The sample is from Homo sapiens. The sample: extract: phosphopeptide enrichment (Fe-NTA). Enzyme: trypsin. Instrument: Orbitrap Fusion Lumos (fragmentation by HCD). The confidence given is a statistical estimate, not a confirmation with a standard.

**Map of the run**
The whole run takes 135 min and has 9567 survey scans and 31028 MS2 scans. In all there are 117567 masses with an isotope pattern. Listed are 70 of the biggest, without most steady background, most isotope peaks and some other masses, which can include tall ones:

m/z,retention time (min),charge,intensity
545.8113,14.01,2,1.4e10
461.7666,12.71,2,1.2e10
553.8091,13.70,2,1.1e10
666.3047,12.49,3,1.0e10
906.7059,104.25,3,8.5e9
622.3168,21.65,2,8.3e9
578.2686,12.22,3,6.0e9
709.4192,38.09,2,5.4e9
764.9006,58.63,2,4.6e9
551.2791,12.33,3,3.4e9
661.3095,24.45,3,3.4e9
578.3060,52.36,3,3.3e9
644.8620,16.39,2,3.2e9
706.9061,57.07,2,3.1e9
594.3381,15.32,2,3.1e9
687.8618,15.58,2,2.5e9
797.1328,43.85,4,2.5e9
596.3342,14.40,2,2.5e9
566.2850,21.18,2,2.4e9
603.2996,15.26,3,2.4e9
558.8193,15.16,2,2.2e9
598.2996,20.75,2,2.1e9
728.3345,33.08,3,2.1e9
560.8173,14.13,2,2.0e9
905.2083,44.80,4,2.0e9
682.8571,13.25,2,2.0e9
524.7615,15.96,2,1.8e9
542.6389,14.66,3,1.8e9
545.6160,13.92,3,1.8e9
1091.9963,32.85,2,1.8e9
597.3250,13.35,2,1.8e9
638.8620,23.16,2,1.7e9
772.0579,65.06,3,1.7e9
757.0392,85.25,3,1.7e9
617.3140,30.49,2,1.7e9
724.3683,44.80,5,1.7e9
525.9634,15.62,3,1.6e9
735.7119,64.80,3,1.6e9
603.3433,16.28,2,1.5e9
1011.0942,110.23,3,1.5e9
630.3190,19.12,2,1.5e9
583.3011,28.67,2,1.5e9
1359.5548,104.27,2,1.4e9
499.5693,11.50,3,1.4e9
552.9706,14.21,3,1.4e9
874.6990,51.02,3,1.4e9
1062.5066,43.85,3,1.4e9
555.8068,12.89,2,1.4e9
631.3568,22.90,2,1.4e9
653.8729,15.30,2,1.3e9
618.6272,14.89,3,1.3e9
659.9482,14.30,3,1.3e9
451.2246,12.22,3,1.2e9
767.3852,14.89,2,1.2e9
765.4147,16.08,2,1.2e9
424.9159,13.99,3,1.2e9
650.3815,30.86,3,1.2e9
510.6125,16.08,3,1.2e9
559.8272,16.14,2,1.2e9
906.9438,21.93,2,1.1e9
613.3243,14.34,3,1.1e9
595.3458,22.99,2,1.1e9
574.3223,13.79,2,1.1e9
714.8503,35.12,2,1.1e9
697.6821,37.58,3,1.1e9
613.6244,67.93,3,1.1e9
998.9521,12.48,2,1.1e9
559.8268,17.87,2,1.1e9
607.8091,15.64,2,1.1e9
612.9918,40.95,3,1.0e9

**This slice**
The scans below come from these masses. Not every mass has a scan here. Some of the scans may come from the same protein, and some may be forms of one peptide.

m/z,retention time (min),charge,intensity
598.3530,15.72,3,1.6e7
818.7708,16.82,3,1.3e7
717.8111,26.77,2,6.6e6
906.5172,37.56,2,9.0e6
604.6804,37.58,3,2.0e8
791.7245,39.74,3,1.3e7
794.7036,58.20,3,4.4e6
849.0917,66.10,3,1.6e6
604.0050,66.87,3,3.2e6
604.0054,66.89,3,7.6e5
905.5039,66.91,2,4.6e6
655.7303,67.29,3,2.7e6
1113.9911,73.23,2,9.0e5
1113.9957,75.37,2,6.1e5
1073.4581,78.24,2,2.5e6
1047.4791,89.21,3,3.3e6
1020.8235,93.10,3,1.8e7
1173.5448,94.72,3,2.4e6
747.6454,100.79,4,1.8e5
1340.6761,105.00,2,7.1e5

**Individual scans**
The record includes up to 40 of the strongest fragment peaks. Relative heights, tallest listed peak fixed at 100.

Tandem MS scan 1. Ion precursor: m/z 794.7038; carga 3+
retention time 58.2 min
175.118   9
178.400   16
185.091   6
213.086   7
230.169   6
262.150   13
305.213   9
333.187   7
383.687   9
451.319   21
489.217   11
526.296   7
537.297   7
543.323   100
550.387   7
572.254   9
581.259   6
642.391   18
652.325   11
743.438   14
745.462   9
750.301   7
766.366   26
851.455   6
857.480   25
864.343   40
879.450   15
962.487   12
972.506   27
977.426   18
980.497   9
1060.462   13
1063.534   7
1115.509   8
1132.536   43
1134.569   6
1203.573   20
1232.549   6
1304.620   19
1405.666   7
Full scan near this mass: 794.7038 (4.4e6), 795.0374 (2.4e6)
Peak labels: 543.323 y5 | 1132.536 y10 | 864.343 b4 | 972.506 y9 | 766.366 b4-H3PO4 | 857.480 y8 | 1203.573 y11 | 1304.620 y12 | 642.391 y6 | 977.426 b5 | 879.450 b5-H3PO4 | 743.438 y7 | 262.150 y2 | 1060.462 b6-H2O | 652.325 b3-H3PO4 | 980.497 b6-H3PO4 | 305.213 tag ion | 175.118 y1 | 1115.509 y10-NH3 | 750.301 b3 | 1405.666 y13 | 526.296 y5-NH3 | 333.187 y3 | 537.297 b2-H3PO4 | 1232.549 b8-H2O
Sequence: (tmtpro)-S(ph)YDNLTTAC(cam)DNTVPLASR [high]
Protein: Phosphatidylinositol-3,5-bisphosphate 3-phosphatase MTMR3 (MTMR3, Q13615)

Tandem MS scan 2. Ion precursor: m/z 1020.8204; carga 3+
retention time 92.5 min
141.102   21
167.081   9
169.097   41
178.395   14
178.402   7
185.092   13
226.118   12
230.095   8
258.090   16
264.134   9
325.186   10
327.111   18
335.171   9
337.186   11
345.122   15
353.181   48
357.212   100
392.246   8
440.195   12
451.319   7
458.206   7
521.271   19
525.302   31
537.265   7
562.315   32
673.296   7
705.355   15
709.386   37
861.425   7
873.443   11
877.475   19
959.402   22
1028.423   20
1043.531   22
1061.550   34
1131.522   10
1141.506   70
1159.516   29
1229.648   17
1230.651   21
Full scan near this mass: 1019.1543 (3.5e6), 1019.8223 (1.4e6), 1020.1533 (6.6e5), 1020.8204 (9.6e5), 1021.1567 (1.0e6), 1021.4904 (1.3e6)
Peak labels: 357.212 y4 | 1141.506 b8-H2O | 353.181 int. SPAP | 169.097 int. PA | 709.386 y8 | 1061.550 y12 | 562.315 b3-H3PO4 | 525.302 y6 | 1159.516 b8 | 959.402 b6 | 141.102 int. PA-CO | 1230.651 y14 M+1 | 1028.423 b7-H2O | 877.475 y10 | 521.271 int. PAPSPA | 327.111 int. PC(cam)S-H2O | 1229.648 y14 | 258.090 int. PC(cam) | 345.122 int. PC(cam)S | 185.092 int. PS | 226.118 int. PAG | 337.186 int. PAPA | 1131.522 a8 | 167.081 int. PS-H2O | 230.095 int. PC(cam)-CO | 392.246 b1 | 458.206 int. SLPC(cam) | 537.265 int. PSPAPS | 861.425 b6-H3PO4
Sequence: (tmtpro)-STS(ph)PSDSLPC(cam)SLAGSPAPSPAPSPAPAGL [medium]; or (tmtpro)-STSPS(ph)DSLPC(cam)SLAGSPAPSPAPSPAPAGL [very low]; or (tmtpro)-ST(ph)SPSDSLPC(cam)SLAGSPAPSPAPSPAPAGL [very low]
Protein: Krueppel-like factor 16 (KLF16, Q9BXK1)

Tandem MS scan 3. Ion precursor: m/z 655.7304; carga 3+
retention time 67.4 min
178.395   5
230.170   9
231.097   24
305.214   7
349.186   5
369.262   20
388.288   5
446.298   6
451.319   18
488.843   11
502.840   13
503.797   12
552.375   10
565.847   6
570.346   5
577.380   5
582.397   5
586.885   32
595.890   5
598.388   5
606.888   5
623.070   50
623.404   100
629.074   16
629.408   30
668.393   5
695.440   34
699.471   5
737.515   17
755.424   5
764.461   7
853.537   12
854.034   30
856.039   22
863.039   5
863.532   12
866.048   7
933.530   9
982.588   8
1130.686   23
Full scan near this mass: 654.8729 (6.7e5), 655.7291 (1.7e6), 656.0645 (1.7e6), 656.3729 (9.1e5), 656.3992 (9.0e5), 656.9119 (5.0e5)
Peak labels: 623.404 precursor-H3PO4+++ M+1 | 623.070 precursor-H3PO4+++ | 695.440 y3 | 586.885 b6-H3PO4++ | 1130.686 y8-H3PO4 | 369.262 b1++ | 451.319 y1 | 737.515 b1 | 502.840 b4++ | 863.532 y5-H3PO4 | 552.375 b5++ | 305.214 tag ion | 764.461 y4-H3PO4 | 565.847 y8-H3PO4++ | 446.298 b3++ | 598.388 y2
Sequence: (tmtpro)-K(tmtpro)PGIVS(ph)PFK(tmtpro) [high]
Protein: Cerebral cavernous malformations 2 protein (CCM2, Q9BSQ5)

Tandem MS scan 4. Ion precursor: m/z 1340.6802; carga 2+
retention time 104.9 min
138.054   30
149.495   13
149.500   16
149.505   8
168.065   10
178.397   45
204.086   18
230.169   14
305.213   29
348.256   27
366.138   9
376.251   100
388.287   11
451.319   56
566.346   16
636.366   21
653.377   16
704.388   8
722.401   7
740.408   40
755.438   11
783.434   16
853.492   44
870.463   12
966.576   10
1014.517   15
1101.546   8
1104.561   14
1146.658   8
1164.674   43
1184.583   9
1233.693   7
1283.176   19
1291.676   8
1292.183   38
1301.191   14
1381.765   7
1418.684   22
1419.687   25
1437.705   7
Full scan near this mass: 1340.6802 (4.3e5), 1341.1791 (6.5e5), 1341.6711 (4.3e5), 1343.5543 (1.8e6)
Peak labels: 376.251 b1 | 451.319 y1 | 853.492 y5 | 1164.674 y8 | 740.408 y4 | 305.213 tag ion | 348.256 a1 | 1419.687 b11-H3PO4 M+1 | 1418.684 b11-H3PO4 | 636.366 b3 | 566.346 y2 | 653.377 y3 | 783.434 b4 | 1014.517 b7 | 870.463 b5 | 755.438 a4 | 966.576 y6 | 1184.583 b9-H2O | 1291.676 precursor-H3PO4++ | 1146.658 y8-H2O | 1101.546 b8 | 1233.693 y9-H3PO4 | 722.401 y4-H2O
Sequence: (tmtpro)-APYFSGSSTFS(ph)PTILSSDK(tmtpro) [high]
Protein: Kinesin-like protein KIF21A (KIF21A, Q7Z4S6)

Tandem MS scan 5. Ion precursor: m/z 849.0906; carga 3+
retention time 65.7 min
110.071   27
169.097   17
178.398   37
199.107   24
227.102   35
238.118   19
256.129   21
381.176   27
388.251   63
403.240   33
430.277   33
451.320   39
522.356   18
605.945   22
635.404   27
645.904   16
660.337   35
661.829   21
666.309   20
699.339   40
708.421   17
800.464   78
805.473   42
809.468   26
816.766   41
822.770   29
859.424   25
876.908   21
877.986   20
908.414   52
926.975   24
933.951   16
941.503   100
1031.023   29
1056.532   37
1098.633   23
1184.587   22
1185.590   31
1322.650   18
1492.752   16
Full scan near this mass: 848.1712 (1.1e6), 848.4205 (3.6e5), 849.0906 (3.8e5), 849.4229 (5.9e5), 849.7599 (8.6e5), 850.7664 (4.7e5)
Peak labels: 941.503 y9 | 1056.532 y10 | 430.277 y4 | 1185.590 y11 M+1 | 110.071 H immonium | 1184.587 y11
Sequence: (tmtpro)-T(ph)PEASAIGLHQDPELGDAALR [low]; or (tmtpro)-TPEAS(ph)AIGLHQDPELGDAALR [very low]
Protein: Phosphatidylinositol-3,5-bisphosphate 3-phosphatase MTMR3 (MTMR3, Q13615), if the peptide is right

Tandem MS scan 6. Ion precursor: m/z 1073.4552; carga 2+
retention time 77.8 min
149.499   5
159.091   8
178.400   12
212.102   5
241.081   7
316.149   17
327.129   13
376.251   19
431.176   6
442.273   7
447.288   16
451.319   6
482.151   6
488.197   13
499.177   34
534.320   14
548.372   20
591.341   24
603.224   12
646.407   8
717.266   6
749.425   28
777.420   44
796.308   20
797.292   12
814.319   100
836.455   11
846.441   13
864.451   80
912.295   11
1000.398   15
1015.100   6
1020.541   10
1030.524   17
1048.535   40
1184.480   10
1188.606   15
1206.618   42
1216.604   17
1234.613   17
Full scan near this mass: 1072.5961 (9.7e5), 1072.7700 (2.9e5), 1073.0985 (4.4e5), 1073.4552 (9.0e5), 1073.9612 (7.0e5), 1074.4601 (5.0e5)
Peak labels: 814.319 y8-H3PO4 | 864.451 b6 | 777.420 b5 | 1206.618 a9 | 1048.535 b8 | 499.177 int. PNDGD | 749.425 a5 | 591.341 b4 | 376.251 b1 | 316.149 y3-H3PO4 | 1234.613 b9 | 1030.524 b8-H2O | 1216.604 b9-H2O | 447.288 b2 | 1000.398 y9-H3PO4 | 534.320 b3 | 488.197 y5-H3PO4 | 327.129 int. PND | 846.441 b6-H2O | 603.224 y6-H3PO4 | 912.295 y8 | 836.455 a6 | 1184.480 y11-H3PO4 | 1020.541 a8 | 159.091 W immonium | 431.176 y4-H3PO4 | 717.266 y7-H3PO4 | 212.102 int. PN
Sequence: (tmtpro)-AASGWSPSWPNDGDLS(ph)D [high]
Protein: FYVE, RhoGEF and PH domain-containing protein 2 (FGD2, Q7Z6J4)

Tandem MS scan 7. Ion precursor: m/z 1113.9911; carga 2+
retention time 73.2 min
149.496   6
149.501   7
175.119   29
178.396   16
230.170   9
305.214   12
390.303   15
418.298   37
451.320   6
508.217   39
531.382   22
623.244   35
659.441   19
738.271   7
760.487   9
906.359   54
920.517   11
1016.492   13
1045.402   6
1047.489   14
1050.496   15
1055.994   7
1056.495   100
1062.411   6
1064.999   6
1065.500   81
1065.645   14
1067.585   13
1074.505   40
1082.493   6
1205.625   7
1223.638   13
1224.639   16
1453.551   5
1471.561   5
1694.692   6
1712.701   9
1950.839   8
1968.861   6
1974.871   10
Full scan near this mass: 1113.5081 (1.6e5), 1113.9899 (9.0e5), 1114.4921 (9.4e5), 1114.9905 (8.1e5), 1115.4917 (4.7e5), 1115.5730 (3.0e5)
Peak labels: 906.359 y8 | 508.217 y4 | 418.298 b1 | 623.244 y5 | 175.119 y1 | 531.382 b2 | 659.441 b3 | 1224.639 b8-H3PO4 M+1 | 390.303 a1 | 1067.585 b6 | 1223.638 b8-H3PO4 | 305.214 tag ion | 920.517 b5 | 760.487 b4 | 738.271 y6 | 1064.999 precursor-H3PO4++ | 1062.411 y10-H3PO4
Sequence: (tmtpro)-LLQTC(cam)FSS(ph)PADDSMDR [fairly high]; or (tmtpro)-LLQTC(cam)FS(ph)SPADDSMDR [very low]
Protein: Hsp70-binding protein 1 (HSPBP1, Q9NZL4)

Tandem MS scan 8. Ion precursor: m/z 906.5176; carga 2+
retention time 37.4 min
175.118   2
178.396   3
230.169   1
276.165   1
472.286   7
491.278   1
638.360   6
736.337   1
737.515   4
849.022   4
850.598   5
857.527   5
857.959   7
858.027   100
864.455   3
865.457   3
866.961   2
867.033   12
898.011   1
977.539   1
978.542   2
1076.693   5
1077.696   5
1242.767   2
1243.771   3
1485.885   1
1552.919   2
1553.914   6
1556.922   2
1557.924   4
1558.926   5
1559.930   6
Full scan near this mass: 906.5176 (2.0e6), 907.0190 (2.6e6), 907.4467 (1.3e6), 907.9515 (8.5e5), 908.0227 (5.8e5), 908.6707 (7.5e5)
Peak labels: 472.286 y4 | 638.360 y6-H3PO4 | 850.598 b2 | 857.527 precursor-H3PO4++ | 1077.696 b4 M+1 | 1076.693 b4 | 737.515 b1 | 864.455 y8-H3PO4 | 175.118 y1 | 1242.767 b6-H3PO4 | 276.165 y2 | 736.337 y6 | 977.539 y9-H3PO4
Sequence: (tmtpro)-K(tmtpro)IPEPS(ph)PVTR [high]
Protein: Kinesin-like protein KIF21A (KIF21A, Q7Z4S6)

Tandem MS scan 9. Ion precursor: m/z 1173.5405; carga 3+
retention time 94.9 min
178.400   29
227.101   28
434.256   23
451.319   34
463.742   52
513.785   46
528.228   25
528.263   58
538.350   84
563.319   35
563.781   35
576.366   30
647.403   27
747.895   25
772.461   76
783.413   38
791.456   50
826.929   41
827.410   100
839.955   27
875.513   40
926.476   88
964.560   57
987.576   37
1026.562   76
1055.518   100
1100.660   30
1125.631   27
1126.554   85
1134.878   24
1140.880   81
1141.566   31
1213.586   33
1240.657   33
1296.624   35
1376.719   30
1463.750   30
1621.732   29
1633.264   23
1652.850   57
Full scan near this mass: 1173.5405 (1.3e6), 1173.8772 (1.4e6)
Peak labels: 1055.518 b6 | 827.410 b4 | 926.476 b5 | 1126.554 b7 | 538.350 y2 | 1140.880 precursor-H3PO4+++ | 1026.562 y8-H3PO4 | 772.461 y4 | 1652.850 y14-H3PO4 | 513.785 y8-H3PO4++ | 826.929 y14-H3PO4++ | 1296.624 b9-H2O | 563.319 y9-H3PO4++ | 451.319 y1 | 1240.657 y10-H3PO4 | 1213.586 b8 | 1621.732 b11 | 227.101 int. PE | 1125.631 y9-H3PO4 | 528.228 int. PESVD | 434.256 b1
Sequence: (tmtpro)-ETYEVEASTFC(cam)FPESVDVGGAS(ph)PHSK(tmtpro) [fairly high]
Protein: Cerebral cavernous malformations 2 protein (CCM2, Q9BSQ5)

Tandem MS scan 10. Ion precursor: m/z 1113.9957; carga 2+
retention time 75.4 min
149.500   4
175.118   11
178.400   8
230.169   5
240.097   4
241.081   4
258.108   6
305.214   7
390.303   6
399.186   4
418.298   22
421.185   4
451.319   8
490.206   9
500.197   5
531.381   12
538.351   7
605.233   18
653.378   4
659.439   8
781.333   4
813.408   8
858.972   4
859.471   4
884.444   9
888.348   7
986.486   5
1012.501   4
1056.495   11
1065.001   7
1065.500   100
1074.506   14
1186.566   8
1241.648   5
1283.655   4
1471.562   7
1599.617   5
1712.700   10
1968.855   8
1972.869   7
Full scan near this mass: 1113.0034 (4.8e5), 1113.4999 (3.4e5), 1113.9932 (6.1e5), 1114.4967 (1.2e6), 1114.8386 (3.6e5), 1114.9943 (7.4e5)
Same precursor as scan 7, but 2 min later. A modification may sit on another residue here, which would move the fragments between the two sites. Recurring here: scan 7's b1, b2, b3 and y1.
Peak labels: 418.298 b1 | 605.233 y5-H3PO4 | 531.381 b2 | 175.118 y1 | 490.206 y4-H3PO4 | 659.439 b3 | 305.214 tag ion | 888.348 y8-H3PO4 | 1065.001 precursor-H3PO4++ | 390.303 a1 | 1241.648 b8 | 421.185 y3
Sequence: (tmtpro)-LLQTC(cam)FSSPADDS(ph)MDR [high]
Protein: Hsp70-binding protein 1 (HSPBP1, Q9NZL4)

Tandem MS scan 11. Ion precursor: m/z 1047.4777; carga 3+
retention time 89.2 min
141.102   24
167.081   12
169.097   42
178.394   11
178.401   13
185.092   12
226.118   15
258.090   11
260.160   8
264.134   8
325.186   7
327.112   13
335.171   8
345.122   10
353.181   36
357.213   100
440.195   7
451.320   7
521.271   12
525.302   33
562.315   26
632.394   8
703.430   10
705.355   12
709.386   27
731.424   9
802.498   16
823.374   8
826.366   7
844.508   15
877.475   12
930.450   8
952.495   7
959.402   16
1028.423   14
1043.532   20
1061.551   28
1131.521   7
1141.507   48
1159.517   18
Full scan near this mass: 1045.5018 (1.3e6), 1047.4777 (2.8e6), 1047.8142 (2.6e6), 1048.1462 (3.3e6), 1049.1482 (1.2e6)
Peak labels: 357.213 y4 | 1141.507 b8-H2O | 169.097 int. PA | 353.181 int. PAPS | 525.302 y6 | 1061.551 y12 | 709.386 y8 | 562.315 b3-H3PO4 | 141.102 int. PA-CO | 1159.517 b8 | 959.402 b6 | 226.118 int. PAG | 1028.423 b7-H2O | 327.112 int. PC(cam)S-H2O | 877.475 y10 | 521.271 int. PAPSPA | 167.081 int. PS-H2O | 185.092 int. PS | 258.090 int. PC(cam) | 345.122 int. PC(cam)S | 260.160 y3 | 826.366 b5-H2O | 1131.521 a8
Sequence: (tmtpro)-STS(ph)PSDSLPC(cam)SLAGS(ph)PAPSPAPSPAPAGL [very low]; or (tmtpro)-STS(ph)PSDSLPC(cam)SLAGSPAPS(ph)PAPSPAPAGL [very low]; or (tmtpro)-STS(ph)PSDS(ph)LPC(cam)SLAGSPAPSPAPSPAPAGL [very low]; or (tmtpro)-STS(ph)PSDSLPC(cam)S(ph)LAGSPAPSPAPSPAPAGL [very low]
Protein: Krueppel-like factor 16 (KLF16, Q9BXK1), if the peptide is right

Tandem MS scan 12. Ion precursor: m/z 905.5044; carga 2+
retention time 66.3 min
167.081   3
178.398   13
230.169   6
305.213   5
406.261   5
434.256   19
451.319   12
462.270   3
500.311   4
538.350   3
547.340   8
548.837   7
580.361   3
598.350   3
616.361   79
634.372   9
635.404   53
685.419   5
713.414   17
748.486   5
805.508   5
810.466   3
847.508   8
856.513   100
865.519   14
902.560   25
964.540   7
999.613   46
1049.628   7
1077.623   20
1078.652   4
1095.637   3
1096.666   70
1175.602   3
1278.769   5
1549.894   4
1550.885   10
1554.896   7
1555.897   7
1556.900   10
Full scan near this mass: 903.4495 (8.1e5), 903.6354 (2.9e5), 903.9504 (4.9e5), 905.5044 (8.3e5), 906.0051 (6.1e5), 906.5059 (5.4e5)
Peak labels: 856.513 precursor-H3PO4++ | 616.361 b3-H3PO4 | 1096.666 y8 | 635.404 y3 | 999.613 y7 | 902.560 y6 | 1077.623 b8-H3PO4 | 434.256 b1 | 713.414 b4-H3PO4 | 451.319 y1 | 547.340 b2 | 548.837 y8++ | 964.540 b7-H3PO4 | 406.261 a1 | 805.508 y5 | 748.486 y4 | 1278.769 y10-H3PO4 | 305.213 tag ion | 500.311 y7++ | 1078.652 y8-H2O | 462.270 int. PPPGL | 538.350 y2 | 810.466 b5-H3PO4 | 1175.602 b8
Sequence: (tmtpro)-ELS(ph)PPPGLPSK(tmtpro) [high]
Protein: Kinesin-like protein KIF21A (KIF21A, Q7Z4S6)

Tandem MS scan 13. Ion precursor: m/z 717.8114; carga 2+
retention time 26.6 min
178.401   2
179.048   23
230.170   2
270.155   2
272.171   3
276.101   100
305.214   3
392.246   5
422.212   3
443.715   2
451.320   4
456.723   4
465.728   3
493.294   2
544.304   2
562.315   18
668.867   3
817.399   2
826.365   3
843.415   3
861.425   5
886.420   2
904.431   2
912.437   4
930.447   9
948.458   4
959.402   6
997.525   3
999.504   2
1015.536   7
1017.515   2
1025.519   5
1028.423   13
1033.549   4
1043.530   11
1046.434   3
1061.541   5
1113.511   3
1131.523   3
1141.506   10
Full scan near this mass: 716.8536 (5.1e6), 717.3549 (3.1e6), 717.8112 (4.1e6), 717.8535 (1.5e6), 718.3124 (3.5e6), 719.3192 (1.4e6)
Peak labels: 276.101 y2 | 179.048 y1 | 562.315 b3-H3PO4 | 1028.423 b7-H2O | 1141.506 b8-H2O | 959.402 b6 | 1061.541 b8-H3PO4 | 392.246 b1 | 861.425 b6-H3PO4 | 948.458 b7-H3PO4 | 1046.434 b7 | 826.365 b5-H2O | 305.214 tag ion | 493.294 b2
Sequence: (tmtpro)-STS(ph)PSDSLPC(cam) [fairly high]
Protein: Krueppel-like factor 16 (KLF16, Q9BXK1)

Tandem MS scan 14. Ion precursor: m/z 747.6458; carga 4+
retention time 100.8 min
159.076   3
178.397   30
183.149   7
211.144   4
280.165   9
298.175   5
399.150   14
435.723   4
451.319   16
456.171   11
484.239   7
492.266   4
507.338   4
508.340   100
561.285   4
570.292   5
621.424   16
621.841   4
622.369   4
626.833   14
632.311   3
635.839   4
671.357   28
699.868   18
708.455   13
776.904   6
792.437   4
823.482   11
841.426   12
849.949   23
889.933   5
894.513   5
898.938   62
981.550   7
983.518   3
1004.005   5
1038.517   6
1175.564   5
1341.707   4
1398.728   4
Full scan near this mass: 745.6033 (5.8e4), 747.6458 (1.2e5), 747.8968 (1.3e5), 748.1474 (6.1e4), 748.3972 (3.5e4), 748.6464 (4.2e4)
Peak labels: 508.340 y2 | 898.938 b14++ | 671.357 b9++ | 849.949 b14-H3PO4++ | 699.868 b10++ | 621.424 y3 | 451.319 y1 | 399.150 int. PGED | 626.833 b8-H2O++ | 708.455 y4 | 841.426 b13++ | 823.482 y5 | 280.165 int. PLS-H2O | 183.149 int. PL-CO | 484.239 int. PLSAD | 981.550 y7 | 1038.517 b17-H2O++ | 776.904 b12++ | 889.933 b14-H2O++ | 570.292 b7-H2O++ | 1175.564 b20-NH3++ | 1004.005 b16++ | 298.175 int. PLS | 894.513 y6 | 1341.707 b9 | 1398.728 b10 | 792.437 b13-H3PO4++ | 622.369 b9-H3PO4++ | 211.144 int. PL | 635.839 b8++ | 435.723 b4++ | 492.266 b5++ | 983.518 b5 | 159.076 int. SA
Sequence: (tmtpro)-RS(ph)LELSSLAGPGEDPLSADSLGK(tmtpro) [fairly high]
Protein: Phosphatidylinositol-3,5-bisphosphate 3-phosphatase MTMR3 (MTMR3, Q13615)

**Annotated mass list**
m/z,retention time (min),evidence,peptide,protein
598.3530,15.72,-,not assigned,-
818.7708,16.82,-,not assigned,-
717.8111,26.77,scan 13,(tmtpro)-STS(ph)PSDSLPC(cam),KLF16
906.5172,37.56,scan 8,(tmtpro)-K(tmtpro)IPEPS(ph)PVTR,KIF21A
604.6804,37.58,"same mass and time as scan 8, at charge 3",(tmtpro)-K(tmtpro)IPEPS(ph)PVTR,KIF21A
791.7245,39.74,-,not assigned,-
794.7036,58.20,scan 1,(tmtpro)-S(ph)YDNLTTAC(cam)DNTVPLASR,MTMR3
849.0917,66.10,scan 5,(tmtpro)-T(ph)PEASAIGLHQDPELGDAALR (uncertain),"MTMR3, if the peptide is right"
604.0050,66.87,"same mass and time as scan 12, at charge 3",(tmtpro)-ELS(ph)PPPGLPSK(tmtpro),KIF21A
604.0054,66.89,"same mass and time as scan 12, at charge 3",(tmtpro)-ELS(ph)PPPGLPSK(tmtpro),KIF21A
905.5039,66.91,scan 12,(tmtpro)-ELS(ph)PPPGLPSK(tmtpro),KIF21A
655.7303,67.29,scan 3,(tmtpro)-K(tmtpro)PGIVS(ph)PFK(tmtpro),CCM2
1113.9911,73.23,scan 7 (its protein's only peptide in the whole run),(tmtpro)-LLQTC(cam)FSS(ph)PADDSMDR (site uncertain),HSPBP1 (rests on one peptide)
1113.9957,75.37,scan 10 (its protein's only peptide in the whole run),(tmtpro)-LLQTC(cam)FSSPADDS(ph)MDR,HSPBP1 (rests on one peptide)
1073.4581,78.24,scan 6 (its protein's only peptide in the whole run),(tmtpro)-AASGWSPSWPNDGDLS(ph)D,FGD2 (rests on one peptide)
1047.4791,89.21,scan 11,(tmtpro)-STS(ph)PSDSLPC(cam)SLAGS(ph)PAPSPAPSPAPAGL (only a guess),"KLF16, if the peptide is right"
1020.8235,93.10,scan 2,(tmtpro)-STS(ph)PSDSLPC(cam)SLAGSPAPSPAPSPAPAGL (site uncertain),KLF16
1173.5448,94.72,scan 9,(tmtpro)-ETYEVEASTFC(cam)FPESVDVGGAS(ph)PHSK(tmtpro),CCM2
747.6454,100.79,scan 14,(tmtpro)-RS(ph)LELSSLAGPGEDPLSADSLGK(tmtpro),MTMR3
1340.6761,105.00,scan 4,(tmtpro)-APYFSGSSTFS(ph)PTILSSDK(tmtpro),KIF21A

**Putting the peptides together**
- Scans 1 and 14: 2 peptides of Phosphatidylinositol-3,5-bisphosphate 3-phosphatase MTMR3 (MTMR3, Q13615). These scans cover residues 613-630 and 646-668 of its 1198 residues. Scan 5 may belong here too.
- Scans 2 and 13: 2 peptides of Krueppel-like factor 16 (KLF16, Q9BXK1). These scans cover residues 224-252 of its 252 residues. Scan 11 may belong here too.
- Scans 3 and 9: 2 peptides of Cerebral cavernous malformations 2 protein (CCM2, Q9BSQ5). These scans cover residues 10-18 and 259-284 of its 444 residues.
- Scans 4, 8 and 12: 3 peptides of Kinesin-like protein KIF21A (KIF21A, Q7Z4S6). These scans cover residues 514-532, 1210-1220 and 1234-1243 of its 1674 residues.